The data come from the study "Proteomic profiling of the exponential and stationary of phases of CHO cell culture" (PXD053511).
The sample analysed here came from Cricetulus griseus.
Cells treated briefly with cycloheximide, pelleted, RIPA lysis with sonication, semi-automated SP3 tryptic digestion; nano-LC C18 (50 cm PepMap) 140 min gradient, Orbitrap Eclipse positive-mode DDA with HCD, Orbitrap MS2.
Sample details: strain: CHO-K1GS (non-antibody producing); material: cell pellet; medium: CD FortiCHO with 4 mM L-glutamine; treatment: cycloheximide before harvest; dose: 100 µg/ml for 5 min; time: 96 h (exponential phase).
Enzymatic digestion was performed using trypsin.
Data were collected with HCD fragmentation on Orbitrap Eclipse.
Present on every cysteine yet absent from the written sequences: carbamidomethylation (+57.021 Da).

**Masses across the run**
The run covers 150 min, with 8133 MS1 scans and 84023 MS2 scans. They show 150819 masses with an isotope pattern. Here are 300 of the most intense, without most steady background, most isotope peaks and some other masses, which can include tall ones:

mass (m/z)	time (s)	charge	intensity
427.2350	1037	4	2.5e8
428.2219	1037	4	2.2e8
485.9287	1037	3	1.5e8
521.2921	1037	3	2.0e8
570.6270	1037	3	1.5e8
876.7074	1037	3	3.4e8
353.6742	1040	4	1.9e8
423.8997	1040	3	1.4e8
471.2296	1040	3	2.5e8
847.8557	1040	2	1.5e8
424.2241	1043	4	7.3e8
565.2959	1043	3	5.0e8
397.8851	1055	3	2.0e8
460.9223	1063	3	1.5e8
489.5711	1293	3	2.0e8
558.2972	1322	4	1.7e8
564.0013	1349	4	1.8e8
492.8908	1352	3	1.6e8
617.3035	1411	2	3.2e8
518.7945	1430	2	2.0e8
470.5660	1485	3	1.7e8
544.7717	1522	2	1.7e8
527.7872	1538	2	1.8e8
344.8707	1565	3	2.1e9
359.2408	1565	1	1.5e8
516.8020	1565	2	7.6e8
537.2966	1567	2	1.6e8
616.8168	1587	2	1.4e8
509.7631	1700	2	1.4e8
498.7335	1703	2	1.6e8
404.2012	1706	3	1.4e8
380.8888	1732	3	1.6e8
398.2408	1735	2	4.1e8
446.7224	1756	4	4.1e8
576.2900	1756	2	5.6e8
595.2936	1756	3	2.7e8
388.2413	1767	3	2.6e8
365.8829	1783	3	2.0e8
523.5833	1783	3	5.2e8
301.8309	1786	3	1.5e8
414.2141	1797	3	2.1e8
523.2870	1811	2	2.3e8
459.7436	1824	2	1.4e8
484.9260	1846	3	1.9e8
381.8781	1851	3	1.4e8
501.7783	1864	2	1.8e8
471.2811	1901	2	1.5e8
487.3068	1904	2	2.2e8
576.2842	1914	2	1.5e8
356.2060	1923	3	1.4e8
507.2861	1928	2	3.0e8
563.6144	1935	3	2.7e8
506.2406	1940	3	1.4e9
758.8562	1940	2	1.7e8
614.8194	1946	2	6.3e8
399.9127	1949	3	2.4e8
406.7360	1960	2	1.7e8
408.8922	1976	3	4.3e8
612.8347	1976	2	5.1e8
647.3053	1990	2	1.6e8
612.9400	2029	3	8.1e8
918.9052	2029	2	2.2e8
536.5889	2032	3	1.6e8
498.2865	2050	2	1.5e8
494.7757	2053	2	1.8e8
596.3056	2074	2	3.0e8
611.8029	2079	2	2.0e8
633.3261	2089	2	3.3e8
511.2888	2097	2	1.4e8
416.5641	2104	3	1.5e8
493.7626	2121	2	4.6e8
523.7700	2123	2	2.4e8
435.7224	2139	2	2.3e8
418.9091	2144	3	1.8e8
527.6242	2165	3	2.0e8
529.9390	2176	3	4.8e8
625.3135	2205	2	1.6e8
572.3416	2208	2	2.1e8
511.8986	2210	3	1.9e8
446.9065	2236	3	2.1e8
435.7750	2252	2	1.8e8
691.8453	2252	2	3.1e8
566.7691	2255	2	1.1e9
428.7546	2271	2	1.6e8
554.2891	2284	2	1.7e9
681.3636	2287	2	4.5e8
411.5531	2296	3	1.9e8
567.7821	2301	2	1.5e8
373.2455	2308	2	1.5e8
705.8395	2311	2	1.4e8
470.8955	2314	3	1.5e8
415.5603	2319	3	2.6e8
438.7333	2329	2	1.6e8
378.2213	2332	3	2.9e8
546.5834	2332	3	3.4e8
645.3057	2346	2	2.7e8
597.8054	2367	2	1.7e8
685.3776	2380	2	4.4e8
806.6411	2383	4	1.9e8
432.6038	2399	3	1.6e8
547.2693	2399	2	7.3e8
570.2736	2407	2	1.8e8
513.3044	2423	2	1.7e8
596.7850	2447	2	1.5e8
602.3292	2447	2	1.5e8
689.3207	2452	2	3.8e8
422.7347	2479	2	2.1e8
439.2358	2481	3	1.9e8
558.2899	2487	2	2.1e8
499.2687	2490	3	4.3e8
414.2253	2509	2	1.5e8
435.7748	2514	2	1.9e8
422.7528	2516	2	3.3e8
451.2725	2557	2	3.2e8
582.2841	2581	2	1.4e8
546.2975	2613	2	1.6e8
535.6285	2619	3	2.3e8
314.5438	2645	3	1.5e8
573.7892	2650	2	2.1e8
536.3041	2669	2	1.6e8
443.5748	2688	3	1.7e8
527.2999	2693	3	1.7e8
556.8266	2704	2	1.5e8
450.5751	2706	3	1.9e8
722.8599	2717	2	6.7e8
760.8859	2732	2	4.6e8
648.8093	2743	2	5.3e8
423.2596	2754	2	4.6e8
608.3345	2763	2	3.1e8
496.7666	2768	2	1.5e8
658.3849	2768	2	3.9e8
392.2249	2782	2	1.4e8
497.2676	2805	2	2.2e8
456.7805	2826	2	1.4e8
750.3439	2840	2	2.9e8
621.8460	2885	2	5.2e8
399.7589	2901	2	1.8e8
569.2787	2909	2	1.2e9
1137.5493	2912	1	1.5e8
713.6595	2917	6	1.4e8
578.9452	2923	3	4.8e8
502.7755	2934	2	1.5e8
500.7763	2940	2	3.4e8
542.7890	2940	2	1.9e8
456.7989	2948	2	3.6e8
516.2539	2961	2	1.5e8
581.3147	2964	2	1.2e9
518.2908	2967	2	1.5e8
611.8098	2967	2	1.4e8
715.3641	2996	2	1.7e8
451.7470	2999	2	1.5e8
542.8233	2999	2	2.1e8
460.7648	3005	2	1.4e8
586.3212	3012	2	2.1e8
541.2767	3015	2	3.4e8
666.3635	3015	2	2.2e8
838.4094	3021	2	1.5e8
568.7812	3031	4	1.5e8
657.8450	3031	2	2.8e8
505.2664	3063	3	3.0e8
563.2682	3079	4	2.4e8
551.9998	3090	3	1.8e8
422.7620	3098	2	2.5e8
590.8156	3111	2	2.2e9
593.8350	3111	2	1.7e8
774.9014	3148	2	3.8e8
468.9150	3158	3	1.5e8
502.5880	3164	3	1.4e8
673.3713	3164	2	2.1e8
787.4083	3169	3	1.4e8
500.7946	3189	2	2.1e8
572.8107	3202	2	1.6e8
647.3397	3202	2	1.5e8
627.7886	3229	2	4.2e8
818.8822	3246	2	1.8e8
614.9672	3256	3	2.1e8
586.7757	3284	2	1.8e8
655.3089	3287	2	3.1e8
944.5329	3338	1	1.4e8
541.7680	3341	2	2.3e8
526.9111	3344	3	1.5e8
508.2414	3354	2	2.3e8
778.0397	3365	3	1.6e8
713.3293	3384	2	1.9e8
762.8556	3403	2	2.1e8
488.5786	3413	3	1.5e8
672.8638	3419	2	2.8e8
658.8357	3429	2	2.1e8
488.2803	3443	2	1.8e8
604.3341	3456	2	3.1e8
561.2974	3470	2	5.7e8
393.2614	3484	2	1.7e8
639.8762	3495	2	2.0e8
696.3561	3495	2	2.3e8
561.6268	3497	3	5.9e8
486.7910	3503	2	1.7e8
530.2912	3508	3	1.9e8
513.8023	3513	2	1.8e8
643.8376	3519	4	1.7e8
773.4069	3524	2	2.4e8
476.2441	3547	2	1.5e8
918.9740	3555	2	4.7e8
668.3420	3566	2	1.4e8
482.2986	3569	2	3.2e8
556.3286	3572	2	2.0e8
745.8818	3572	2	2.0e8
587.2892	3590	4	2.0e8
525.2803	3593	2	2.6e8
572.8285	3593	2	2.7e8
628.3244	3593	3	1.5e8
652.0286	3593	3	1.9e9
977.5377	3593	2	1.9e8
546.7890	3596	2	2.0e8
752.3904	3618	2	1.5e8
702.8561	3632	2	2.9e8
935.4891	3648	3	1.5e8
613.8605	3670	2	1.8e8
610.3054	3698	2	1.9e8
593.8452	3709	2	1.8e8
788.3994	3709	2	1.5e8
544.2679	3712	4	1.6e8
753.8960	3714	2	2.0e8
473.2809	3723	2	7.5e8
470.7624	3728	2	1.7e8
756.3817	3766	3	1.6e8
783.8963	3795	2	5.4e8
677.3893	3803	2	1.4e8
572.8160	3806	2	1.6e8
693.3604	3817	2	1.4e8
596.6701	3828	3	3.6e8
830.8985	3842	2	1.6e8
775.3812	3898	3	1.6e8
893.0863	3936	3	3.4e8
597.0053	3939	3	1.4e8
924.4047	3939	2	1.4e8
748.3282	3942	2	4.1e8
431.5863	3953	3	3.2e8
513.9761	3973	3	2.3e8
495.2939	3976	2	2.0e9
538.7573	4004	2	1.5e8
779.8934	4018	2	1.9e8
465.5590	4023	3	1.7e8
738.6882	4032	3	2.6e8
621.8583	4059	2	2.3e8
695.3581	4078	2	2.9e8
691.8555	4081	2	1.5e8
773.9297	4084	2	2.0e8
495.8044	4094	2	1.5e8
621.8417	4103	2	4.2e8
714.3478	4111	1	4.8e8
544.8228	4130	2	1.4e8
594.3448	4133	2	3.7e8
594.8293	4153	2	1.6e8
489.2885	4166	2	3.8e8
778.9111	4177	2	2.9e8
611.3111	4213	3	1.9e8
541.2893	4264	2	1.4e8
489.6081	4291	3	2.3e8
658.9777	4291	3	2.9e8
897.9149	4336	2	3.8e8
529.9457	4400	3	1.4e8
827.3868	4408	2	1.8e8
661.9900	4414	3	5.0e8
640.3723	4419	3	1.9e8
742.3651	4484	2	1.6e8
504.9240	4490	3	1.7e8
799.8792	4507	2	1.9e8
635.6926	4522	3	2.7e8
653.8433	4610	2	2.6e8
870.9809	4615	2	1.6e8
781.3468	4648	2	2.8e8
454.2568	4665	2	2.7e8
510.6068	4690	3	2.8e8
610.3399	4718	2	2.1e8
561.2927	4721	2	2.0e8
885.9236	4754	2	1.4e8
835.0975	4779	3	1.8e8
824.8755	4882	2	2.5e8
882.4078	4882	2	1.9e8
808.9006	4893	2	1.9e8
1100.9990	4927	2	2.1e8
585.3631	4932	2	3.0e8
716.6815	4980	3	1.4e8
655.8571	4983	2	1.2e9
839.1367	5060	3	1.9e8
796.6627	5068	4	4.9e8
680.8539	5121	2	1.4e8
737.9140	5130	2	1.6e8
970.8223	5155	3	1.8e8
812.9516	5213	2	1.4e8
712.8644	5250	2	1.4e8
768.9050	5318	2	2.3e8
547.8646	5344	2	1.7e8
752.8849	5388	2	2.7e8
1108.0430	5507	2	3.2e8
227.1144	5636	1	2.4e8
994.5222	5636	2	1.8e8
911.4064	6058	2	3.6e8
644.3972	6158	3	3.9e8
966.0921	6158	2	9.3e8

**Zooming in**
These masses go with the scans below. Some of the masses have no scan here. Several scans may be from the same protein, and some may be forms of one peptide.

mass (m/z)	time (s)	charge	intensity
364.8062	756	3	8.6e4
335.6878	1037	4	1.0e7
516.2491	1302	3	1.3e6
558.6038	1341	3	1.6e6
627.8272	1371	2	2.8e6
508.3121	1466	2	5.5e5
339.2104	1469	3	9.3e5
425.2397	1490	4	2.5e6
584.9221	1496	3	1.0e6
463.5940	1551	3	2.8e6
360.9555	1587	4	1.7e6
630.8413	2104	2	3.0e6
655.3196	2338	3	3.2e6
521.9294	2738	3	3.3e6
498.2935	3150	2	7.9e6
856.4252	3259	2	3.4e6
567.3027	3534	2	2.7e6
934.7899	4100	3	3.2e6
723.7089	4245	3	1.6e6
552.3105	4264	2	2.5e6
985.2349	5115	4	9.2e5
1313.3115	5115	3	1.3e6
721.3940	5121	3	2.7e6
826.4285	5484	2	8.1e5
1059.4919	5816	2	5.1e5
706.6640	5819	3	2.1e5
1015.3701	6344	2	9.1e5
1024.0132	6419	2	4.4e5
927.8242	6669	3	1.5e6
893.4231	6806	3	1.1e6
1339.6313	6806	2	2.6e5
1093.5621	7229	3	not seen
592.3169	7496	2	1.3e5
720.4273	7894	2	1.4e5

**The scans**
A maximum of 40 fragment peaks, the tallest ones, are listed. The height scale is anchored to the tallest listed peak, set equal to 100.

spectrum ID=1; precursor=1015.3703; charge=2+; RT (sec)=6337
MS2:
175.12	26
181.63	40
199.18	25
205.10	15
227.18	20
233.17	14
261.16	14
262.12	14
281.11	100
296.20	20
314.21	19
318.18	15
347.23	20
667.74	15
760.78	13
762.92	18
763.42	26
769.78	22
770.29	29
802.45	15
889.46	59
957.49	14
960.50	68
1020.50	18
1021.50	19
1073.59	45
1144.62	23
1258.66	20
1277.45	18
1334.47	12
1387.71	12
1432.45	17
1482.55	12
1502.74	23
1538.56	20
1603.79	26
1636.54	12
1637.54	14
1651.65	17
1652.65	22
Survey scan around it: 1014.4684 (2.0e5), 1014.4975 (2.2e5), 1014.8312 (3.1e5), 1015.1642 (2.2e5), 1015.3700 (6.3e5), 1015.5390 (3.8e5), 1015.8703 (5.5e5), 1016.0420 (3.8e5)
Fragment matches: nothing assigned
Peptide: no confident match
Seems to contain ions of: LISLTDENALAGNEELTVK, 2+, precursor 1015.54. Ions: 227.18 [b2+], 314.21 [b3+], 347.23 [y3+], 889.46 [y8+], 957.49 [b9+], 960.50 [y9+], 1073.59 [y10+], 1144.62 [y11+], 1258.66 [y12+], 1387.71 [y13+], 1502.74 [y14+], 1603.79 [y15+]

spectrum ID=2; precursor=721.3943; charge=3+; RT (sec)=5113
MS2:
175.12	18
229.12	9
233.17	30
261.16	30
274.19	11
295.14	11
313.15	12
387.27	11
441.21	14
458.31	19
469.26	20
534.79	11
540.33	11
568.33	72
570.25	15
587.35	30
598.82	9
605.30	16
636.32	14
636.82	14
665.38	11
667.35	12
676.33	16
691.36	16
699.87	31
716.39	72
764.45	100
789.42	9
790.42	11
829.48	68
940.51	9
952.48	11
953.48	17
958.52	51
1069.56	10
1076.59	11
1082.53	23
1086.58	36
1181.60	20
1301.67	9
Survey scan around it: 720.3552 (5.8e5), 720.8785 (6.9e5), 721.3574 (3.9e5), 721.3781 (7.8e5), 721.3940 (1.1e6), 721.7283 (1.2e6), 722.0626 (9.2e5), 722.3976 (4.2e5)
Fragment matches: 175.12 [y1+ +R], 274.19 [y2+ +V], 387.27 [y3+ +L], 458.31 [y4+ +A], 587.35 [y5+ +E], 716.39 [y6+ +E], 829.48 [y7+ +I], 958.52 [y8+ +E], 1086.58 [y9+ +Q], 1301.67 [y11+ +SQ], 699.87 [y12++ +P], 261.16 [b2+ +FI], 469.26 [b4+ +AH], 568.33 [b5+ +V], 665.38 [b6+ +P], 764.45 [b7+ +V], 1076.59 [b10+ +PSQ], 667.35 [b12++ +QE], 940.51 [y8-H2O+], 1069.56 [y9-NH3+], 534.79 [y9-H2O++], 598.82 [y10-H2O++], 691.36 [y12-NH3++], 789.42 [y14-NH3++], 233.17 [a2+], 540.33 [a5+], 295.14 [int(PSQ-H2O)], 313.15 [int(PSQ)], 441.21 [int(PSQQ)], 570.25 [int(PSQQE)]
Peptide: FIAHVPVPSQQEIEEALVR
Confidence: 99%
Protein: Pre-mRNA-splicing factor ISY1 homolog (Isy1, G3HID7)

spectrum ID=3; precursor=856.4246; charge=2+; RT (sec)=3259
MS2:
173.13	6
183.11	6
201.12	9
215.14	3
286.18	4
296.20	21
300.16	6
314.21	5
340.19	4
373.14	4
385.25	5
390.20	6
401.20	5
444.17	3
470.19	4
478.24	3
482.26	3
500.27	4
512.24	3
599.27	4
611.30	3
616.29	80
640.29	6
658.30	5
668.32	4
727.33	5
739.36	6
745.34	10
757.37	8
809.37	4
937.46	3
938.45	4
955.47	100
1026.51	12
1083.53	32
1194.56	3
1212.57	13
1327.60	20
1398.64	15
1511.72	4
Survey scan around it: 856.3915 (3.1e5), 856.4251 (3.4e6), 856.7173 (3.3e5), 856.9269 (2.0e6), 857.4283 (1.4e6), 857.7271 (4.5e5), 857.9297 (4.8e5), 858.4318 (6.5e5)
Fragment matches: 390.20 [y3+ +NEK], 616.29 [y5+ +PE], 745.34 [y6+ +E], 955.47 [y8+ +PL], 478.24 [y8++], 1026.51 [y9+ +A], 1083.53 [y10+ +G], 1212.57 [y11+ +E], 1327.60 [y12+ +D], 1398.64 [y13+ +A], 1511.72 [y14+ +L], 201.12 [b2+ +VT], 314.21 [b3+ +L], 385.25 [b4+ +A], 500.27 [b5+ +D], 757.37 [b8+ +EGA], 599.27 [y5-NH3+], 727.33 [y6-H2O+], 937.46 [y8-H2O+], 938.45 [y8-NH3+], 1194.56 [y11-H2O+], 183.11 [b2-H2O+], 296.20 [b3-H2O+], 482.26 [b5-H2O+], 611.30 [b6-H2O+], 668.32 [b7-H2O+], 739.36 [b8-H2O+], 173.13 [a2+], 215.14 [int(TL)], 286.18 [int(TLA)], 300.16 [int(LAD)], 340.19 [int(PLE)], 373.14 [int(ENE)], 401.20 [int(TLAD)], 470.19 [int(EPEN)]
Peptide: VTLADEGAPLEPENEK
Confidence: 99%
Protein: Scaffold attachment factor B2 isoform X1 (Safb2, A0A9J7H1T5)

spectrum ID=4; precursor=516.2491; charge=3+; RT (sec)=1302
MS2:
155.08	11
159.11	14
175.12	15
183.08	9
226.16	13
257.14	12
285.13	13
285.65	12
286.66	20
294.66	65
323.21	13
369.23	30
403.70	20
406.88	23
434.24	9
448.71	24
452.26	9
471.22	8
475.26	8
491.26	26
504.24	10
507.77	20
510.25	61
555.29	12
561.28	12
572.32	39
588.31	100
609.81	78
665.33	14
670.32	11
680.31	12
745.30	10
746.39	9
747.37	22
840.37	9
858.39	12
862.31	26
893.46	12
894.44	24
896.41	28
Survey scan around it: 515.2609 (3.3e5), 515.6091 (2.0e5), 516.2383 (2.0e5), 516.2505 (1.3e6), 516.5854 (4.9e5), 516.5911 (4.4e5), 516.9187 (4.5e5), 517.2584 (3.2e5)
Fragment matches: 175.12 [y1+ +R], 434.24 [y4+ +TAS], 491.26 [y5+ +G], 588.31 [y6+ +P], 294.66 [y6++], 745.30 [b6+], 858.39 [b7+ +L], 285.65 [y6-H2O++], 840.37 [b7-H2O+], 471.22 [b8-H2O++], 510.25 [precursor-H2O+++]
Peptide: EKDQDELTPGTASR
Confidence: 90%
Protein: Scaffold attachment factor B2 isoform X1 (Safb2, A0A9J7H1T5)
Probably mixed in: QAEPPKPEDGEPPR, 3+, precursor 516.26. Ions: 369.23 [y3+], 555.29 [y5+], 670.32 [y6+], 896.41 [y8+]

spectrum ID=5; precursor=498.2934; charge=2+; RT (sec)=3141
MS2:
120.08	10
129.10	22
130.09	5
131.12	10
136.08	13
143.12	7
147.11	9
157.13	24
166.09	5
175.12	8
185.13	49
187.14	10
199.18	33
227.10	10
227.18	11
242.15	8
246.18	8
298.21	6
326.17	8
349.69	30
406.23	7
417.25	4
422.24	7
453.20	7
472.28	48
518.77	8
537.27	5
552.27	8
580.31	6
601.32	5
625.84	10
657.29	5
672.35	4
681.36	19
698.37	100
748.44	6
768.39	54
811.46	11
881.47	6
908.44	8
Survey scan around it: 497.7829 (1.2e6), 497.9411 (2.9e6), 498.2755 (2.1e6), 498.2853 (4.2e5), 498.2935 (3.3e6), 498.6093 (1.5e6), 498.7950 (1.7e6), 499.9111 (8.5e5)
Fragment matches: 147.11 [y1+ +K], 472.28 [b5+], 748.44 [b7+ +YI], 129.10 [y1-H2O+], 130.09 [y1-NH3+], 136.08 [Y immonium]
Peptide: TGVLTYITK
Confidence: 45%
Not ruled out: LLAKM(+15.99)FGAK isolated at M+1 10%
The evidence is split between these peptides.
Protein: Protocadherin Fat 2 (Fat2, A0A8C2QEP6), if the peptide is right
Probably mixed in: LLSTYLER, 2+, precursor 497.78. Ions: 175.12 [y1+], 227.18 [b2+], 417.25 [y3+], 580.31 [y4+], 681.36 [y5+], 768.39 [y6+], 881.47 [y7+]

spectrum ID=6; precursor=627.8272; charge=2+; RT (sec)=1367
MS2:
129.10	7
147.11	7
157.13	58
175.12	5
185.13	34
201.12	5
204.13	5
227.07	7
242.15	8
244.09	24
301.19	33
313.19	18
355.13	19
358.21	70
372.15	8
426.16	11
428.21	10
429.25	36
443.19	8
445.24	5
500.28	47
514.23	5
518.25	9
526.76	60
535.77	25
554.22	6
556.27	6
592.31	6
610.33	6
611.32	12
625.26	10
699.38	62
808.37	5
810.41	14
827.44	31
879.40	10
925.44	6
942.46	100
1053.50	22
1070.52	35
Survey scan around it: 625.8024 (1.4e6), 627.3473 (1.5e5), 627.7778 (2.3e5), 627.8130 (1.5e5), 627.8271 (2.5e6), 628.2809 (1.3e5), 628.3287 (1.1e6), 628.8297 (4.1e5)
Fragment matches: 147.11 [y1+ +K], 204.13 [y2+ +G], 301.19 [y3+ +P], 358.21 [y4+ +G], 429.25 [y5+ +A], 500.28 [y6+ +A], 699.38 [y8+ +AQ], 827.44 [y9+ +Q], 942.46 [y10+ +D], 1070.52 [y11+ +Q], 535.77 [y11++], 592.31 [y12++ +L], 185.13 [b2+ +AL], 313.19 [b3+ +Q], 428.21 [b4+ +D], 556.27 [b5+ +Q], 129.10 [y1-H2O+], 611.32 [y7-NH3+], 810.41 [y9-NH3+], 925.44 [y10-NH3+], 1053.50 [y11-NH3+], 526.76 [y11-H2O++], 157.13 [a2+], 242.15 [int(LQ)], 244.09 [int(QD)], 372.15 [int(QDQ)], 443.19 [int(QDQA)]
Peptide: ALQDQAQAAGPGK
Confidence: 99%
Protein: LOW QUALITY PROTEIN: zinc finger CCHC domain-containing protein 3 (LOC100765833, A0A9J7FK84)

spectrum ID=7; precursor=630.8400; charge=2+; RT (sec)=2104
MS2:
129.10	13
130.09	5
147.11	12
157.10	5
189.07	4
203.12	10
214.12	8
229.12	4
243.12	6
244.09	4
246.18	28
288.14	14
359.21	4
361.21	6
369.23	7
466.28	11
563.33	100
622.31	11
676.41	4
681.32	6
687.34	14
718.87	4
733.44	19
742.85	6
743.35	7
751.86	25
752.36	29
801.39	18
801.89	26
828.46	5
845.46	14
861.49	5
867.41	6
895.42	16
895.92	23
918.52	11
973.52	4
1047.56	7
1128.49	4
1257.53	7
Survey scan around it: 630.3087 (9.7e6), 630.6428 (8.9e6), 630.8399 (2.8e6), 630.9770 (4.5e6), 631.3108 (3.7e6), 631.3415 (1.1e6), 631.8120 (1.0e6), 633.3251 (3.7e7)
Fragment matches: 369.23 [y3+ +PPR], 466.28 [y4+ +P], 563.33 [y5+ +P], 676.41 [y6+ +L], 733.44 [y7+ +G], 861.49 [y8+ +Q], 918.52 [y9+ +G], 1047.56 [y10+ +E], 214.12 [b2+ +VN], 681.32 [b7-NH3+]
Peptide: VNEGQGLPPPPR
Confidence: 99%
Protein: Scaffold attachment factor B2 isoform X1 (Safb2, A0A9J7H1T5)

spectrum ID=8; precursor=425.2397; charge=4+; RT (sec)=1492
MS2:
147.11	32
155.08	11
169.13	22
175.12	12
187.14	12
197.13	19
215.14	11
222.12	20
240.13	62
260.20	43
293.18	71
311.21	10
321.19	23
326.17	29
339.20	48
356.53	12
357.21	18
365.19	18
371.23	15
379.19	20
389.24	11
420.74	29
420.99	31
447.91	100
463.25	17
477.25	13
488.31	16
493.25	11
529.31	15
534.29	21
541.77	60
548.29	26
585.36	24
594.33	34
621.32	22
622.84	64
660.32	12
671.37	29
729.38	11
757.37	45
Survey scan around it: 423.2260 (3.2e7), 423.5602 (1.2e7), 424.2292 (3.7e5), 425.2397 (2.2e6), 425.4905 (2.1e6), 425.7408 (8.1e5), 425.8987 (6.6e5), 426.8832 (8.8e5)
Fragment matches: 147.11 [y1+ +K], 260.20 [y2+ +I], 389.24 [y3+ +E], 488.31 [y4+ +V], 585.36 [y5+ +P], 293.18 [y5++], 594.33 [y10++], 622.84 [y11++ +G], 671.37 [y12++ +P], 447.91 [y12+++], 357.21 [b3+ +EKV], 371.23 [y3-H2O+], 240.13 [b2-H2O+], 339.20 [b3-H2O+], 548.29 [b10-H2O++], 420.74 [precursor-H2O++++], 420.99 [precursor-NH3++++], 155.08 [int(PG)], 169.13 [int(VP-CO)], 197.13 [int(VP)], 326.17 [int(PVE)]
Peptide: EKVPGPDRPHPVEIK
Confidence: 99%
Protein: Scaffold attachment factor B2 isoform X1 (Safb2, A0A9J7H1T5)

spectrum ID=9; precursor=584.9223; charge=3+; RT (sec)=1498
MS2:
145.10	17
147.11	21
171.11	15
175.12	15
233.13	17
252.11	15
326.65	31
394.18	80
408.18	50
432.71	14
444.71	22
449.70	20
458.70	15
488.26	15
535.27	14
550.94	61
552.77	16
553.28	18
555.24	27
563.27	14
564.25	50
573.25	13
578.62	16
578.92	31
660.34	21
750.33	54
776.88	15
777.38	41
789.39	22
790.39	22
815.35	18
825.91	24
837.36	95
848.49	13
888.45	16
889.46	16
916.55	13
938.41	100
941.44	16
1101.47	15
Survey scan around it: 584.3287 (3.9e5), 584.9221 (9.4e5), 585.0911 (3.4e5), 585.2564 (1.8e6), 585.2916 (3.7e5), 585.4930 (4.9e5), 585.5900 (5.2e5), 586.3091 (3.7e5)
Fragment matches: 147.11 [y1+ +K], 564.25 [y4+ +CQE], 750.33 [y5+ +W], 837.36 [y6+ +S], 938.41 [y7+ +T], 1101.47 [y8+ +Y], 555.24 [b4+], 326.65 [b5++ +P], 815.35 [b6+ +Y], 408.18 [b6++], 458.70 [b7++ +T], 449.70 [b7-H2O++], 578.92 [precursor-H2O+++]
Peptide: HKCEPYTSWCQEK
Confidence: 99%
Protein: MICOS complex subunit (Apoo, A0A9J7K228)
Probably mixed in: TPGNNLHEVETAQGQR, 3+, precursor 584.29. Ions: 175.12 [y1+], 488.26 [y4+], 660.34 [y6+], 789.39 [y7+], 888.45 [y8+]

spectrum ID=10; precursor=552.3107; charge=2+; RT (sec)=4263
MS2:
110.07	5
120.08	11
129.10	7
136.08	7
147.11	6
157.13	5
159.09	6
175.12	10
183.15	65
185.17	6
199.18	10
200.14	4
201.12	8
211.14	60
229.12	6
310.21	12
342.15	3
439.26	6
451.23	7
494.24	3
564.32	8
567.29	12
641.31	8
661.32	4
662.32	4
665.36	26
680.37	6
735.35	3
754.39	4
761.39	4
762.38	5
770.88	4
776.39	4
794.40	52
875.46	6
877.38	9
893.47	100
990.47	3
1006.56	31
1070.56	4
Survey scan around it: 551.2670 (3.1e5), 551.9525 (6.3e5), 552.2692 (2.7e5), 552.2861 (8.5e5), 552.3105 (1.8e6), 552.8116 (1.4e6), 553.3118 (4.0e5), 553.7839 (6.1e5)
Fragment matches: nothing assigned
Peptide: none found

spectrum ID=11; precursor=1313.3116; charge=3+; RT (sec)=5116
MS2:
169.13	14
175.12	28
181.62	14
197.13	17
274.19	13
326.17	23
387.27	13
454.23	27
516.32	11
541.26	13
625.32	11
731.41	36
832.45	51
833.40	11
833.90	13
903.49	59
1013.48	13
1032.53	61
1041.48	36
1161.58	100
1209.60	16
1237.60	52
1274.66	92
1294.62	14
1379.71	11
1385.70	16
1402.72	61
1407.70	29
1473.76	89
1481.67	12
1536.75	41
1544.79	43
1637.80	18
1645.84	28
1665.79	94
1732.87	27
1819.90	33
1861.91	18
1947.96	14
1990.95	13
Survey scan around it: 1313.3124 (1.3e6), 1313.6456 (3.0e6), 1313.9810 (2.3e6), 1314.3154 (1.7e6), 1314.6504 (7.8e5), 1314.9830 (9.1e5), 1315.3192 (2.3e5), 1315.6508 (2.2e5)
Fragment matches: 175.12 [y1+ +R], 274.19 [y2+ +V], 387.27 [y3+ +L], 516.32 [y4+ +E], 731.41 [y6+ +SQ], 832.45 [y7+ +T], 903.49 [y8+ +A], 1032.53 [y9+ +E], 1161.58 [y10+ +E], 1274.66 [y11+ +L], 1402.72 [y12+ +Q], 1473.76 [y13+ +A], 1544.79 [y14+ +A], 1645.84 [y15+ +T], 1732.87 [y16+ +S], 1819.90 [y17+ +S], 1947.96 [y18+ +Q], 1041.48 [b11+], 1237.60 [b13+ +PV], 1294.62 [b14+ +G], 1407.70 [b15+ +L], 1536.75 [b16+ +E], 1665.79 [b17+ +E], 833.40 [b17++], 1861.91 [b19+ +PV], 1990.95 [b20+ +E], 1385.70 [y12-NH3+], 1013.48 [a11+], 1209.60 [a13+], 1379.71 [a15+], 1637.80 [a17+], 169.13 [int(PV-CO)], 197.13 [int(PV)], 326.17 [int(EPV)], 454.23 [int(PVEQ)], 541.26 [int(PVEQS)], 625.32 [int(PVGLEE)], 833.90 [b17++ iso1]
Peptide: LAGGGPGMDREPVGLEEPVEQSSTAAQLEEATSQELVR
Confidence: 99%
Protein: Scaffold attachment factor B2 isoform X1 (Safb2, A0A9J7H1T5)

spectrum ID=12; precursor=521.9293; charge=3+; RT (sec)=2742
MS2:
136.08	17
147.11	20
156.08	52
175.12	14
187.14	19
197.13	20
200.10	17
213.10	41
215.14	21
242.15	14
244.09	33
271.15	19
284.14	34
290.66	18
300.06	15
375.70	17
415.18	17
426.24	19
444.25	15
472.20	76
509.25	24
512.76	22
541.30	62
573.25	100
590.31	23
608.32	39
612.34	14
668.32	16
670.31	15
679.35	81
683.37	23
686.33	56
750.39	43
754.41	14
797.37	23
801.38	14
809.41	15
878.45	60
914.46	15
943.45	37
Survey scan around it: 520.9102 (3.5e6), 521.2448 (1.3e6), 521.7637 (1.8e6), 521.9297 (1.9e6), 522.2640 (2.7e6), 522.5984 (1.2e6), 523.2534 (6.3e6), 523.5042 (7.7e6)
Fragment matches: 156.08 [y1+ +H], 213.10 [y2+ +G], 284.14 [y3+ +A], 415.18 [y4+ +M], 472.20 [y5+ +G], 573.25 [y6+ +T], 686.33 [y7+ +L], 509.25 [b5+], 608.32 [b6+ +V], 679.35 [b7+ +A], 750.39 [b8+ +A], 375.70 [b8++], 878.45 [b9+ +Q], 668.32 [y7-H2O+], 797.37 [y8-NH3+], 590.31 [b6-H2O+], 187.14 [int(LT-CO)], 197.13 [int(LT-H2O)], 200.10 [int(AQ)], 215.14 [int(LT)], 242.15 [int(QL)]
Peptide: AVHNSVAAQLTGMAGH
Confidence: 99%
Protein: LOW QUALITY PROTEIN: zinc finger CCHC domain-containing protein 3 (LOC100765833, A0A9J7FK84)

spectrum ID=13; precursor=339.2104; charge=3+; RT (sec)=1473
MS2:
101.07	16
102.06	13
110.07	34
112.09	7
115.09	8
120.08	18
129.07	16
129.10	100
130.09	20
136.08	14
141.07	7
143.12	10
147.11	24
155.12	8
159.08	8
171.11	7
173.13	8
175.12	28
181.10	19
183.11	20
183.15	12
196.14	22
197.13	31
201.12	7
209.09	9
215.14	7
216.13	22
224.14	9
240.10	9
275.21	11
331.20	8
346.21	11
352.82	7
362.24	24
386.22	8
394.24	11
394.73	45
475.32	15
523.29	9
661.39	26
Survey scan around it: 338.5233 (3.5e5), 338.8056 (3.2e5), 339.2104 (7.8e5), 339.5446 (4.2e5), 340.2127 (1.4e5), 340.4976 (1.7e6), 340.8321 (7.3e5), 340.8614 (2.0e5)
Fragment matches: 147.11 [y1+ +K], 275.21 [y2+ +K], 362.24 [y3+ +S], 475.32 [y4+ +I], 661.39 [y6+ +GE], 331.20 [y6++], 129.10 [y1-H2O+], 130.09 [y1-NH3+], 224.14 [b2-H2O+], 523.29 [b5-H2O+], 101.07 [a1+], 102.06 [E immonium]
Peptide: QIIGEISKK
Confidence: 99%
Protein: Pre-mRNA-splicing factor ISY1 homolog (Isy1, G3HID7)

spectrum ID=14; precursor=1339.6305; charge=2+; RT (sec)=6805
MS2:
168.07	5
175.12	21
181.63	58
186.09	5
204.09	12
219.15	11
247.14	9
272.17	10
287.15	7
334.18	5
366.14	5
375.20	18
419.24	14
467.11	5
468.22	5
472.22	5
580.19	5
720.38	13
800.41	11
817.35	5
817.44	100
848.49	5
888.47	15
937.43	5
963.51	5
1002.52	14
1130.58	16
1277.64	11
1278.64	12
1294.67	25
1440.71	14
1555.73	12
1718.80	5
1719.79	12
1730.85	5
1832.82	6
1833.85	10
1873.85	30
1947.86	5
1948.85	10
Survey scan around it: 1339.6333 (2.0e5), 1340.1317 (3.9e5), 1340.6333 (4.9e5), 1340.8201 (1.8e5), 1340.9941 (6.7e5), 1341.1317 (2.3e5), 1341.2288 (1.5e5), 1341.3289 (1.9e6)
Fragment matches: 175.12 [y1+ +R], 272.17 [y2+ +P], 419.24 [y3+ +F], 720.38 [y6+ +PGF], 817.44 [y7+ +P], 888.47 [y8+ +A], 1002.52 [y9+ +N], 1130.58 [y10+ +Q], 1277.64 [y11+ +F], 1440.71 [y12+ +Y], 1555.73 [y13+ +D], 1718.80 [y14+ +Y], 1832.82 [y15+ +N], 1947.86 [y16+ +D], 247.14 [b2+ +FV], 375.20 [b3+ +Q], 800.41 [y7-NH3+], 219.15 [a2+], 186.09 [int(NA)], 472.22 [int(WGLD)], 1278.64 [y11+ iso1], 1948.85 [y16+ iso1]
Peptide: FVQWGLDNYDYFQNAPPGFFPR
Confidence: 99%
Protein: MICOS complex subunit (Apoo, A0A9J7K228)

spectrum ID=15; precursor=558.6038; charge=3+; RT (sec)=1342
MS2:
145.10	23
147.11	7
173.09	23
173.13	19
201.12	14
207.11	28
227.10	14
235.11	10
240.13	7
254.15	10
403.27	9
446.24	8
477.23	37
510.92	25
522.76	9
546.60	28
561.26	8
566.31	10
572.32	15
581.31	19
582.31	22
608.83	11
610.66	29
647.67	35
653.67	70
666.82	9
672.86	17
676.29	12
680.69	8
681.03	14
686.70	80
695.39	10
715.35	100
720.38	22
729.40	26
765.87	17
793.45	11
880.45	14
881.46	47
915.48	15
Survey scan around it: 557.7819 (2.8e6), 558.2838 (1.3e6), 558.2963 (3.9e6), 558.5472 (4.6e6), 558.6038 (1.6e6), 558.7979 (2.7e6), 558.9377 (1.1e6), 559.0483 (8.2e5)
Fragment matches: 446.24 [y4+], 561.26 [y5+ +D], 676.29 [y6+ +D], 666.82 [y12++], 715.35 [y13++ +P], 477.23 [y13+++], 765.87 [y14++ +T], 510.92 [y14+++], 227.10 [b2-H2O+]
Peptide: (+42.01)-TTPSRPGMKDDAAER
Confidence: 90%
Protein: LOW QUALITY PROTEIN: zinc finger CCHC domain-containing protein 3 (LOC100765833, A0A9J7FK84)

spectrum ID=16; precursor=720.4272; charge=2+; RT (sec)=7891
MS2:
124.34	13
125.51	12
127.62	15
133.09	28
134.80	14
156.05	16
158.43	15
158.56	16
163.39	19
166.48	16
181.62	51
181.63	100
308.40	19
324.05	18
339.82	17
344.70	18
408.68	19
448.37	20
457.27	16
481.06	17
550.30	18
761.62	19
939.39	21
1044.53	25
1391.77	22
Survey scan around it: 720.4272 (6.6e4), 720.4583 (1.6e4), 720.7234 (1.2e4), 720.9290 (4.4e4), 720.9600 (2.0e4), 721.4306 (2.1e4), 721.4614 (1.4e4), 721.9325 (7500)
Fragment matches: nothing assigned
Peptide: unknown

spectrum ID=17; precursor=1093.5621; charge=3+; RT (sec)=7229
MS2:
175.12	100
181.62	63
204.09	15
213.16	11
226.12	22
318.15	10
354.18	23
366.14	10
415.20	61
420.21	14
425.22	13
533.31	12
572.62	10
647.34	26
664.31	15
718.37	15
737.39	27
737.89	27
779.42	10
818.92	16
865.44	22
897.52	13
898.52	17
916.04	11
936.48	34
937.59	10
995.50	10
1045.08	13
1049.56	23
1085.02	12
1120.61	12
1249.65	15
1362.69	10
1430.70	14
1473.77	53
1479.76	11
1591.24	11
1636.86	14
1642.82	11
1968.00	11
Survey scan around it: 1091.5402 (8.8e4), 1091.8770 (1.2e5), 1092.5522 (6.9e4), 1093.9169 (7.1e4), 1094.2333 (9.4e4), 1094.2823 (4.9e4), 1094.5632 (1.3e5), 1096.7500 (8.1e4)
Fragment matches: 420.21 [y4+], 647.34 [y6+ +QV], 718.37 [y7+ +A], 865.44 [y8+ +F], 936.48 [y9+ +A], 1049.56 [y10+ +I], 1120.61 [y11+ +A], 1473.77 [y14+ +PQQ], 737.39 [y14++], 818.92 [y15++ +Y], 213.16 [b2+ +LV], 995.50 [b8+], 1479.76 [b14+], 1642.82 [b15+ +Y], 1968.00 [y18-H2O+], 1362.69 [b13-H2O+], 354.18 [int(PQQ)], 425.22 [int(PQQA)], 737.89 [y14++ iso1]
Peptide: LVYPPFFMGLGASVYYPQQAIAFAQVSGEK
Confidence: 90%
Protein: MICOS complex subunit (Apoo, A0A9J7K228)

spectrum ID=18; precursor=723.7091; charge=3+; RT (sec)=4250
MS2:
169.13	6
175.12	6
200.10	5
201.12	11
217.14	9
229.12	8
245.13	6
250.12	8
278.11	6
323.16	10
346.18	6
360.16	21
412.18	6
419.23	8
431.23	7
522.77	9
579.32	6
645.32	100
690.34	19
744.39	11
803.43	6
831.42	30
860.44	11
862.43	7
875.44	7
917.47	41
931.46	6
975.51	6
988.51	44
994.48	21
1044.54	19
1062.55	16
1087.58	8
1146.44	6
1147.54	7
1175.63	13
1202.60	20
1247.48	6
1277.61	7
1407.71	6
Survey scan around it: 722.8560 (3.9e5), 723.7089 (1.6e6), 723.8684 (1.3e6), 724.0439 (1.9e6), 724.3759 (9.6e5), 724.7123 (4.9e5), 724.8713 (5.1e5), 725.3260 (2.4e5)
Fragment matches: 419.23 [y4+], 645.32 [y6+ +PE], 323.16 [y6++], 744.39 [y7+ +V], 831.42 [y8+ +S], 994.48 [y9+ +Y], 278.11 [b2+ +NY], 862.43 [b7+], 975.51 [b8+ +L], 1062.55 [b9+ +S], 1175.63 [b10+ +L], 1044.54 [b9-H2O+], 522.77 [b9-H2O++], 579.32 [b10-H2O++], 1407.71 [b12-H2O+], 250.12 [a2+], 201.12 [int(LS)], 412.18 [int(PEGQ)]
Peptide: NYIKVDELSLYSVPEGQSK
Confidence: 99%
Protein: MICOS complex subunit (Apoo, A0A9J7K228)
Probably mixed in: LMDVAGGLGTDELR, 2+, precursor 723.87. Ions: 175.12 [y1+], 245.13 [b2+], 360.16 [b3+], 690.34 [y6+], 803.43 [y7+], 860.44 [y8+], 917.47 [y9+], 988.51 [y10+], 1087.58 [y11+], 1202.60 [y12+]

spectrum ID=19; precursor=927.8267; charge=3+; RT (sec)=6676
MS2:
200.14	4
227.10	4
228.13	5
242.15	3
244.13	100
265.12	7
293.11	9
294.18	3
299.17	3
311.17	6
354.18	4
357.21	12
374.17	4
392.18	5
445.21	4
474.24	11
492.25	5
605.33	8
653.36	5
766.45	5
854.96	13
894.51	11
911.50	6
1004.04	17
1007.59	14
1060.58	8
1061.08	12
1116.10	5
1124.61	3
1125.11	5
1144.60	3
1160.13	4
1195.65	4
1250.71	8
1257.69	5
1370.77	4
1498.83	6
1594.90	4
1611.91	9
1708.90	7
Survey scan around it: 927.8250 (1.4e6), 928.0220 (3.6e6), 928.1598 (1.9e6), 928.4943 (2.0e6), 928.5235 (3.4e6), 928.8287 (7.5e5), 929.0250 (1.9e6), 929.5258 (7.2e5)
Fragment matches: 294.18 [y2+ +FK], 1708.90 [y15+], 854.96 [y15++], 911.50 [y16++ +L], 1004.04 [y18++ +GQ], 1060.58 [y19++ +L], 1124.61 [y20++ +Q], 1160.13 [y21++ +A], 1195.65 [y22++ +A], 293.11 [b2+ +EY], 392.18 [b3+ +V], 1116.10 [y20-NH3++], 374.17 [b3-H2O+], 445.21 [b4-H2O+], 265.12 [a2+], 242.15 [int(VAA)], 299.17 [int(QLG)], 1061.08 [y19++ iso1], 1125.11 [y20++ iso1]
Peptide: EYVAAQLGQLPAQLLEHAVNENVFK
Confidence: 90%
Protein: Scaffold attachment factor B2 isoform X1 (Safb2, A0A9J7H1T5)
Probably mixed in: NITYLPAGQSVLLQLPQ, 2+, precursor 928.02. Ions: 228.13 [b2+], 244.13 [y2+], 357.21 [y3+], 492.25 [b4+], 605.33 [b5+], 1144.60 [b11+], 1250.71 [y12+], 1257.69 [b12+], 1370.77 [b13+], 1498.83 [b14+], 1611.91 [b15+]

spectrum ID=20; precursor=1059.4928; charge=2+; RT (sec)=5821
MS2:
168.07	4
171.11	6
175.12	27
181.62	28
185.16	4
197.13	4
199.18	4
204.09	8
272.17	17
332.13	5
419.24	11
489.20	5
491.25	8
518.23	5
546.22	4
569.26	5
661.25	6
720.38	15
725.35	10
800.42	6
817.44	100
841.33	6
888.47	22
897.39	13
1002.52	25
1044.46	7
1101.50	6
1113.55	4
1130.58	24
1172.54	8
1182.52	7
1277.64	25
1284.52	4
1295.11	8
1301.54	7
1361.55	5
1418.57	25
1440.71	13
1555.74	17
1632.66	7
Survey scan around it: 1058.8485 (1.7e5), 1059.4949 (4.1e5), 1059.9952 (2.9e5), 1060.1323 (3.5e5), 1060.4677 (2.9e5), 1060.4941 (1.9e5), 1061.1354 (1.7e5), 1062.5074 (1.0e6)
Relative to scan 14, the neutral mass is about 560.28 Da lighter. Shared peaks include that scan's y6+, y7+, y8+, y9+, y10+, y11+, y12+ and y13+.
Fragment matches: 175.12 [y1+ +R], 272.17 [y2+ +P], 419.24 [y3+ +F], 720.38 [y6+ +PGF], 817.44 [y7+ +P], 888.47 [y8+ +A], 1002.52 [y9+ +N], 1130.58 [y10+ +Q], 1277.64 [y11+ +F], 1440.71 [y12+ +Y], 1555.74 [y13+ +D], 171.11 [b2+ +GL], 841.33 [b7+], 1301.54 [b11+], 1113.55 [y10-NH3+], 546.22 [b5-NH3+], 661.25 [b6-NH3+], 1284.52 [b11-NH3+]
Peptide: GLDNYDYFQNAPPGFFPR
Confidence: 99%
Protein: MICOS complex subunit (Apoo, A0A9J7K228)

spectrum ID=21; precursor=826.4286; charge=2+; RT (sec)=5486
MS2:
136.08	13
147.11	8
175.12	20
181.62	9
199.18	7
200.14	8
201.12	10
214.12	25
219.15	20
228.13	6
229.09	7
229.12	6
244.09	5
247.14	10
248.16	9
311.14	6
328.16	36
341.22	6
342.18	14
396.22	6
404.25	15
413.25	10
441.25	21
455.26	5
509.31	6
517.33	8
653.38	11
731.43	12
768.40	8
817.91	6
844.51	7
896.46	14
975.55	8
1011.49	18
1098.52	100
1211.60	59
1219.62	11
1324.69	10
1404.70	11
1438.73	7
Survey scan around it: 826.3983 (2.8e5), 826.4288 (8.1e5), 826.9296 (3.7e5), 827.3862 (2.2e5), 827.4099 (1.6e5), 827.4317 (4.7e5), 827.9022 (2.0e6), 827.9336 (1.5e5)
Fragment matches: 175.12 [y1+ +R], 653.38 [y5+], 768.40 [y6+ +D], 896.46 [y7+ +Q], 1011.49 [y8+ +D], 1098.52 [y9+ +S], 1211.60 [y10+ +I], 1324.69 [y11+ +L], 1438.73 [y12+ +N], 214.12 [b2+ +VN], 328.16 [b3+ +N], 441.25 [b4+ +L], 311.14 [b3-NH3+], 413.25 [a4+], 817.91 [precursor-NH3++], 200.14 [int(NL-CO)], 201.12 [int(IS)], 228.13 [int(NL)], 229.09 [int(NN)], 244.09 [int(DQ)], 341.22 [int(NLI)], 342.18 [int(NNL)], 455.26 [int(NNLI)]
Peptide: VNNLISDQDFFALR
Confidence: 99%
Protein: LysM and putative peptidoglycan-binding domain-containing protein 3 (Lysmd3, G3HL69)

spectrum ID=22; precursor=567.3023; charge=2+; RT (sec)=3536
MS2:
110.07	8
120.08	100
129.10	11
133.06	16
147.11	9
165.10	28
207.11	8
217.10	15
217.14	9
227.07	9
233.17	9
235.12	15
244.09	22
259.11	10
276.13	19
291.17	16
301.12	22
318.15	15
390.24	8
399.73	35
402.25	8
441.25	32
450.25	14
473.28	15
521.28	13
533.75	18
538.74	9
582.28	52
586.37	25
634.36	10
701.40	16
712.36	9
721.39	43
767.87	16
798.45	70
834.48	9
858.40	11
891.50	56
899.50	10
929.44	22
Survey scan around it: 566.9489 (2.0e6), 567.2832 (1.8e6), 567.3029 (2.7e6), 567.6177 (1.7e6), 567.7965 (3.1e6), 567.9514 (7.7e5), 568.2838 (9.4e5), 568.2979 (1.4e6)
Fragment matches: 402.25 [y3+ +INR], 473.28 [y4+ +A], 586.37 [y5+ +L], 701.40 [y6+ +D], 798.45 [y7+ +P], 399.73 [y7++], 899.50 [y8+ +T], 450.25 [y8++], 441.25 [y8-H2O++], 217.10 [b2-H2O+], 318.15 [b3-H2O+], 207.11 [a2+], 120.08 [F immonium]
Peptide: FSTPDLAINR
Confidence: 99%
Protein: Nucleus accumbens-associated protein 1 isoform X1 (Nacc1, A0A9J7FP82)
Probably mixed in: DQGLSIMVSGK, 2+, precursor 567.80. Ions: 147.11 [y1+], 244.09 [b2+], 291.17 [y3+], 301.12 [b3+], 390.24 [y4+], 521.28 [y5+], 634.36 [y6+], 721.39 [y7+], 834.48 [y8+], 891.50 [y9+]

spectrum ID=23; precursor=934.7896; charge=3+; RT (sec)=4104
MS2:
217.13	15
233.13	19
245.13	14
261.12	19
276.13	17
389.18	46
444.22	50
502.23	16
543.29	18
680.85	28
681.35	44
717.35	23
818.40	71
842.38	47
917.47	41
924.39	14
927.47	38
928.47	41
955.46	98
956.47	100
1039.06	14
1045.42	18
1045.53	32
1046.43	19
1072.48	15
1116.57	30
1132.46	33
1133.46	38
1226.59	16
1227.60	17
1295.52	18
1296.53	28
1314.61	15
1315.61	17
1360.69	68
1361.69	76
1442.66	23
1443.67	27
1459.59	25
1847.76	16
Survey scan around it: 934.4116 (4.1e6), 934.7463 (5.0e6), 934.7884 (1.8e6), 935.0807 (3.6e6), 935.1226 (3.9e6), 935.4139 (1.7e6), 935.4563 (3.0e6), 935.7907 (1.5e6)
Fragment matches: 444.22 [y4+], 543.29 [y5+ +V], 717.35 [y7+ +SS], 818.40 [y8+ +T], 917.47 [y9+ +V], 1045.53 [y10+ +Q], 1116.57 [y11+ +A], 1360.69 [y13+ +PF], 680.85 [y13++], 1072.48 [b10+], 1314.61 [b12+ +LE], 1442.66 [b13+ +Q], 681.35 [y13++ iso1], 1315.61 [b12+ iso1], 1361.69 [y13+ iso1], 1443.67 [b13+ iso1]
Peptide: SEPVKEEGSELEQPFAQVTSSVGPDR
Confidence: 90%
Protein: Scaffold attachment factor B2 isoform X1 (Safb2, A0A9J7H1T5)
Probably mixed in: TREDGPWIPYQYYSGSCENTYSK, 3+, precursor 934.41. Ions: 502.23 [b4+], 842.38 [b7+], 955.46 [b8+], 1045.42 [y9+], 1132.46 [y10+], 1295.52 [y11+]

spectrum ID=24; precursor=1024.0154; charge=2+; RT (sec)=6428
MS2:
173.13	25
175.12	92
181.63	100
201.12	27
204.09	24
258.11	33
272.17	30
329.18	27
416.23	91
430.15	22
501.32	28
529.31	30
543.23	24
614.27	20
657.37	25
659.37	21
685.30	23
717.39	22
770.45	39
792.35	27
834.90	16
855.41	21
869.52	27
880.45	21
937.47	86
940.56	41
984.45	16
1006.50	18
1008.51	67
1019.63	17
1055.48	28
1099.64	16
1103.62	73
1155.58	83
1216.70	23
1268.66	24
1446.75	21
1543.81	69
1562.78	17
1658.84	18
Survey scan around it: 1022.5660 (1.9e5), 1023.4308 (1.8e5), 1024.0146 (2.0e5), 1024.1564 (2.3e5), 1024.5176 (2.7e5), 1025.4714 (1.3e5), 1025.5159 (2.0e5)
Fragment matches: 175.12 [y1+ +R], 416.23 [y4+ +PGS], 529.31 [y5+ +I], 657.37 [y6+ +Q], 770.45 [y7+ +I], 869.52 [y8+ +V], 940.56 [y9+ +A], 1103.62 [y10+ +Y], 1216.70 [y11+ +I], 1446.75 [y13+ +DD], 1543.81 [y14+ +P], 1658.84 [y15+ +D], 201.12 [b2+ +SI], 173.13 [a2+]
Peptide: SIGMDPDDIYAVIQIPGSR
Confidence: 99%
Protein: a variant or close relative of LOW QUALITY PROTEIN: zinc finger CCHC domain-containing protein 3 (LOC100765833, A0A9J7FK84)

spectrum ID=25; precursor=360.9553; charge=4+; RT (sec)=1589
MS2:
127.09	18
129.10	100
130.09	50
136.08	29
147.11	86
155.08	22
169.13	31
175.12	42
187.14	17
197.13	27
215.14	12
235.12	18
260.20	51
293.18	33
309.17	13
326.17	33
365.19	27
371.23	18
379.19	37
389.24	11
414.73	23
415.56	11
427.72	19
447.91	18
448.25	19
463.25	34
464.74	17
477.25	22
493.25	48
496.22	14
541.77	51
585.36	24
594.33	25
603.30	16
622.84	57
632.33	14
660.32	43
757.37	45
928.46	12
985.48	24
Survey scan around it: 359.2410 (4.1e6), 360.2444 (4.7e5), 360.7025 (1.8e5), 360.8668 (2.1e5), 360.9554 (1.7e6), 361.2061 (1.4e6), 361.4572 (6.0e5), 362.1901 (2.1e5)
Against scan 8, this peptide measures about 257.14 Da lighter. Shared peaks include scan 8's y1+, y2+, y3+, y5+, y5++, y10++, y11++ and y12+++.
Fragment matches: 147.11 [y1+ +K], 260.20 [y2+ +I], 389.24 [y3+ +E], 585.36 [y5+ +PV], 293.18 [y5++], 594.33 [y10++], 622.84 [y11++ +G], 415.56 [y11+++], 447.91 [y12+++ +P], 197.13 [b2+ +VP], 477.25 [b9++], 129.10 [y1-H2O+], 130.09 [y1-NH3+], 371.23 [y3-H2O+], 169.13 [a2+], 326.17 [int(PVE)], 603.30 [int(PDRPH)], 448.25 [y12+++ iso1]
Peptide: VPGPDRPHPVEIK
Confidence: 99%
Protein: Scaffold attachment factor B2 isoform X1 (Safb2, A0A9J7H1T5)

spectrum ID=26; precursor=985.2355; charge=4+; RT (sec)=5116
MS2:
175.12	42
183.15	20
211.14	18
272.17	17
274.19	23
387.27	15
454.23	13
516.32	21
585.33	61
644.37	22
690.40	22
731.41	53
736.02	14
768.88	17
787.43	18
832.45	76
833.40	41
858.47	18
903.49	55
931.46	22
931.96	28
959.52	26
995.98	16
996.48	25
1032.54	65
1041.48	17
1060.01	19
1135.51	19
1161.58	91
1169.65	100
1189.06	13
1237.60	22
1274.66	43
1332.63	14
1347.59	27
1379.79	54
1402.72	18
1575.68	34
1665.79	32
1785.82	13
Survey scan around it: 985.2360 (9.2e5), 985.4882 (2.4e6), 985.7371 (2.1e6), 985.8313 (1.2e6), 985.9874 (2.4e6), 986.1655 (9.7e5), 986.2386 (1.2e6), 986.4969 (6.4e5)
The same neutral mass as scan 11, in a different charge state and at about the same time. The peaks in common include that scan's y4+, y6+, y7+, y8+, y9+, y10+, y11+ and y12+.
Fragment matches: 175.12 [y1+ +R], 274.19 [y2+ +V], 387.27 [y3+ +L], 516.32 [y4+ +E], 644.37 [y5+ +Q], 731.41 [y6+ +S], 832.45 [y7+ +T], 903.49 [y8+ +A], 1032.54 [y9+ +E], 1161.58 [y10+ +E], 1274.66 [y11+ +L], 1402.72 [y12+ +Q], 1041.48 [b11+], 1237.60 [b13+ +PV], 768.88 [b16++ +GLE], 1665.79 [b17+ +E], 833.40 [b17++], 931.46 [b19++ +PV], 995.98 [b20++ +E], 1060.01 [b21++ +Q], 1332.63 [b27++], 1189.06 [b24-NH3++], 454.23 [int(PVEQ)], 931.96 [b19++ iso1], 996.48 [b20++ iso1]
Peptide: LAGGGPGMDREPVGLEEPVEQSSTAAQLEEATSQELVR
Confidence: 99%
Protein: Scaffold attachment factor B2 isoform X1 (Safb2, A0A9J7H1T5)
Probably mixed in: DSLTTADSSKEPDPMPLPLTASETVVPR, 3+, precursor 985.50. Ions: 272.17 [y2+], 787.43 [y7+], 858.47 [y8+], 959.52 [y9+], 1135.51 [b11+], 1169.65 [y11+], 1347.59 [b13+], 1379.79 [y13+], 1575.68 [b15+], 1785.82 [b17+]

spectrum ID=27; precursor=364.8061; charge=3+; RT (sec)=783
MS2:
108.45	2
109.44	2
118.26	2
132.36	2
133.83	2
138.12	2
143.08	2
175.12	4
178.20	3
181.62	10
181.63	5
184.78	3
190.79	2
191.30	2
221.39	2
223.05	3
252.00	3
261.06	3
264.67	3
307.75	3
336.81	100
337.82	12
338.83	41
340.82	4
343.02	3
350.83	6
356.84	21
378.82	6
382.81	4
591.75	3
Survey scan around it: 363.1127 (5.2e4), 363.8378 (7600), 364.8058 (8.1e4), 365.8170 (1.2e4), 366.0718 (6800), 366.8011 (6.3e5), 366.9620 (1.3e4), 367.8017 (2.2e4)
Fragment matches: nothing assigned
Peptide: unknown

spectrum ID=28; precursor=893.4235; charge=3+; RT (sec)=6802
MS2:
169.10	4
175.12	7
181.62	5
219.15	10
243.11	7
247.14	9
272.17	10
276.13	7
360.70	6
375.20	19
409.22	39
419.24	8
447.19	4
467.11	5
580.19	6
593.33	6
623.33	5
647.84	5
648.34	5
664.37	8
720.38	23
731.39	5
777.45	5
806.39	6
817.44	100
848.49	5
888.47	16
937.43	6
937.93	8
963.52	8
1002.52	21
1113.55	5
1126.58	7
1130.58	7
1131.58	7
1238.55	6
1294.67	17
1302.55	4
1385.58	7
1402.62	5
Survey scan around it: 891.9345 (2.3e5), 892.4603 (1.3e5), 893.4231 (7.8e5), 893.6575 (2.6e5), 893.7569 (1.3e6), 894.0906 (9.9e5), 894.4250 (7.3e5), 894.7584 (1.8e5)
Same neutral mass as scan 14, in a different charge state and at about the same time. The peaks in common include that scan's y1+, y2+, y3+, y6+, y7+, y8+, y9+ and y10+.
Fragment matches: 175.12 [y1+ +R], 272.17 [y2+ +P], 419.24 [y3+ +F], 623.33 [y5+ +GF], 720.38 [y6+ +P], 360.70 [y6++], 817.44 [y7+ +P], 409.22 [y7++], 888.47 [y8+ +A], 1002.52 [y9+ +N], 1130.58 [y10+ +Q], 247.14 [b2+ +FV], 375.20 [b3+ +Q], 731.39 [b6+ +WGL], 1238.55 [b10+], 1113.55 [y10-NH3+], 219.15 [a2+], 169.10 [int(AP)], 243.11 [int(QN)], 276.13 [int(FQ)], 1131.58 [y10+ iso1]
Peptide: FVQWGLDNYDYFQNAPPGFFPR
Confidence: 99%
Protein: MICOS complex subunit (Apoo, A0A9J7K228)

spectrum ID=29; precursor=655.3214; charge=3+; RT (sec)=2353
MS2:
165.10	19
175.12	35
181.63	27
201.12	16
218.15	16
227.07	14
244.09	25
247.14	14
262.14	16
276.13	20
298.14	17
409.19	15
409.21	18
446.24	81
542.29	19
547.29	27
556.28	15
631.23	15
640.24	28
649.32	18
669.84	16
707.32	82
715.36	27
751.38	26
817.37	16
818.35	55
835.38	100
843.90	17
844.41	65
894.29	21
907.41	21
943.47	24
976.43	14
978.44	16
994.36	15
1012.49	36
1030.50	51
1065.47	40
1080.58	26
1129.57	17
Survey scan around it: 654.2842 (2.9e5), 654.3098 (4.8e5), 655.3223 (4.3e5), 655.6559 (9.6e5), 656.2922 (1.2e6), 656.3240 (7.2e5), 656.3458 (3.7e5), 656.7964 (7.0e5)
Fragment matches: 218.15 [y2+ +AK], 446.24 [y4+ +PM], 547.29 [y5+ +T], 707.32 [y6+ +C], 835.38 [y7+ +Q], 715.36 [b6+], 943.47 [b8+ +LD], 1030.50 [b9+ +S], 1129.57 [b10+ +V], 201.12 [y2-NH3+], 817.37 [y7-H2O+], 818.35 [y7-NH3+], 409.19 [y7-H2O++], 1012.49 [b9-H2O+]
Peptide: VKTEQELDSVQCTPMAK
Confidence: 99%
Protein: Nucleus accumbens-associated protein 1 isoform X1 (Nacc1, A0A9J7FP82)

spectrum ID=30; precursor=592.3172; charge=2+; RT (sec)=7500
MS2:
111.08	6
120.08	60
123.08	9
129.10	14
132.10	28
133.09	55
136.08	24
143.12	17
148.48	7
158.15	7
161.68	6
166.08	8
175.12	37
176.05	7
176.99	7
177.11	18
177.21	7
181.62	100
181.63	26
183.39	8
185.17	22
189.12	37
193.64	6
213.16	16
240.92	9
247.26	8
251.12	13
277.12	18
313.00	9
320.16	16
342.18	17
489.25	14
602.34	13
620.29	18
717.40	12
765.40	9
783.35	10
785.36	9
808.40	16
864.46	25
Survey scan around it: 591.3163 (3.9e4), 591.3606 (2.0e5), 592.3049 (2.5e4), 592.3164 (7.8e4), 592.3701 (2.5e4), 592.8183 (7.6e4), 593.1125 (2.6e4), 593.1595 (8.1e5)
Fragment matches: 132.10 [y1+ +L], 189.12 [y2+ +G], 320.16 [y3+ +M], 808.40 [y7+], 213.16 [b2+ +LV], 717.40 [b6+], 864.46 [b7+ +F], 185.17 [a2+], 342.18 [int(PPF)], 489.25 [int(PPFF)], 620.29 [int(PPFFM)], 120.08 [F immonium], 136.08 [Y immonium]
Peptide: LVYPPFFMGL
Confidence: 99%
Protein: MICOS complex subunit (Apoo, A0A9J7K228)

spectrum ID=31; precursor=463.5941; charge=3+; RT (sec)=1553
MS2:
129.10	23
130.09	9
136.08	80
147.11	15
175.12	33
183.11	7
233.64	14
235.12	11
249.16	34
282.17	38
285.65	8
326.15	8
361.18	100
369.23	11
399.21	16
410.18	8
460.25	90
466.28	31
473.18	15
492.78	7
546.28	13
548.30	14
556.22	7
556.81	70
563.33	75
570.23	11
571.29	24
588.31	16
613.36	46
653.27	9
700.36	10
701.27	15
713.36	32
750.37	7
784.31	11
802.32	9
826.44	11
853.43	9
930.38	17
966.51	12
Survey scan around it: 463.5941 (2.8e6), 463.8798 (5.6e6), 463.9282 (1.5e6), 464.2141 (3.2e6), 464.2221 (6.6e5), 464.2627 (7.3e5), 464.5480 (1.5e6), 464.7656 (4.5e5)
Against scan 7, the neutral mass is about 128.10 Da heavier. The peaks in common include scan 7's y3+, y4+ and y5+.
Fragment matches: 175.12 [y1+ +R], 369.23 [y3+ +PP], 466.28 [y4+ +P], 233.64 [y4++], 563.33 [y5+ +P], 282.17 [y5++], 713.36 [b7+], 826.44 [b8+ +L]
Peptide: KVNEGQGLPPPPR
Confidence: 90%
Protein: Scaffold attachment factor B2 isoform X1 (Safb2, A0A9J7H1T5)
Probably mixed in: MPHGYDTQVGER, 3+, precursor 463.88. Ions: 361.18 [y3+], 460.25 [y4+], 588.31 [y5+], 701.27 [b6+], 802.32 [b7+], 930.38 [b8+]

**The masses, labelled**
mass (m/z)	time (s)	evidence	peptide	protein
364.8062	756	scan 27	unknown	-
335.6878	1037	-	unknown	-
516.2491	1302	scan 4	EKDQDELTPGTASR	Safb2
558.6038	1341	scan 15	(+42.01)-TTPSRPGMKDDAAER	LOW QUALITY PROTEIN: zinc finger CCHC domain-containing protein 3 (A0A9J7FK84)
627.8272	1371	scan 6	ALQDQAQAAGPGK	LOW QUALITY PROTEIN: zinc finger CCHC domain-containing protein 3 (A0A9J7FK84)
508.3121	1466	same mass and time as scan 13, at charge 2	QIIGEISKK	Isy1
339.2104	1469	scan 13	QIIGEISKK	Isy1
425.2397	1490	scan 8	EKVPGPDRPHPVEIK	Safb2
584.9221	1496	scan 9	HKCEPYTSWCQEK	Apoo
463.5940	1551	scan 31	KVNEGQGLPPPPR	Safb2
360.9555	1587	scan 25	VPGPDRPHPVEIK	Safb2
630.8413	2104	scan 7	VNEGQGLPPPPR	Safb2
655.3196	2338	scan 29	VKTEQELDSVQCTPMAK	Nacc1
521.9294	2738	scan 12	AVHNSVAAQLTGMAGH	LOW QUALITY PROTEIN: zinc finger CCHC domain-containing protein 3 (A0A9J7FK84)
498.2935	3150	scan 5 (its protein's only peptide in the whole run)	TGVLTYITK (only a guess)	Fat2, if the peptide is right (rests on one peptide)
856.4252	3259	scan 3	VTLADEGAPLEPENEK	Safb2
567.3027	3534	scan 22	FSTPDLAINR	Nacc1
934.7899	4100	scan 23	SEPVKEEGSELEQPFAQVTSSVGPDR	Safb2
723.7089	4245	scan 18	NYIKVDELSLYSVPEGQSK	Apoo
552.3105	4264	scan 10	unknown	-
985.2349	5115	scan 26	LAGGGPGMDREPVGLEEPVEQSSTAAQLEEATSQELVR	Safb2
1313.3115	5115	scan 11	LAGGGPGMDREPVGLEEPVEQSSTAAQLEEATSQELVR	Safb2
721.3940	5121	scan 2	FIAHVPVPSQQEIEEALVR	Isy1
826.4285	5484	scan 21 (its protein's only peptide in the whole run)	VNNLISDQDFFALR	Lysmd3 (rests on one peptide)
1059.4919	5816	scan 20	GLDNYDYFQNAPPGFFPR	Apoo
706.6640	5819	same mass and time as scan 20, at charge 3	GLDNYDYFQNAPPGFFPR	Apoo
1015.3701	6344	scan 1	unknown	-
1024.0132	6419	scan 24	SIGMDPDDIYAVIQIPGSR	a variant or close relative of LOW QUALITY PROTEIN: zinc finger CCHC domain-containing protein 3 (A0A9J7FK84)
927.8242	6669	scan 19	EYVAAQLGQLPAQLLEHAVNENVFK	Safb2
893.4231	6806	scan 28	FVQWGLDNYDYFQNAPPGFFPR	Apoo
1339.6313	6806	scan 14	FVQWGLDNYDYFQNAPPGFFPR	Apoo
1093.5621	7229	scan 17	LVYPPFFMGLGASVYYPQQAIAFAQVSGEK	Apoo
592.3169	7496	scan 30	LVYPPFFMGL	Apoo
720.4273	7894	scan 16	unknown	-

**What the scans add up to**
- Scans 2 and 13: 2 peptides of Pre-mRNA-splicing factor ISY1 homolog (Isy1, G3HID7). These scans cover residues 48-56 and 239-257 of its 285 residues.
- Scans 3, 4, 7, 8, 11, 19, 23, 25, 26 and 31: 9 peptides of Scaffold attachment factor B2 isoform X1 (Safb2, A0A9J7H1T5). These scans cover residues 159-183, 194-209, 220-245, 334-371, 537-551, 616-629 and 902-914 of its 1021 residues.
- Scans 6, 12, 15 and 24: 4 peptides of LOW QUALITY PROTEIN: zinc finger CCHC domain-containing protein 3 (LOC100765833, A0A9J7FK84) or of its close relatives.
- Scans 9, 14, 17, 18, 20, 28 and 30: 6 peptides of MICOS complex subunit (Apoo, A0A9J7K228). These scans cover residues 78-96, 114-126, 137-158 and 181-210 of its 243 residues.
- Scans 22 and 29: 2 peptides of Nucleus accumbens-associated protein 1 isoform X1 (Nacc1, A0A9J7FP82). These scans cover residues 207-223 and 247-256 of its 561 residues.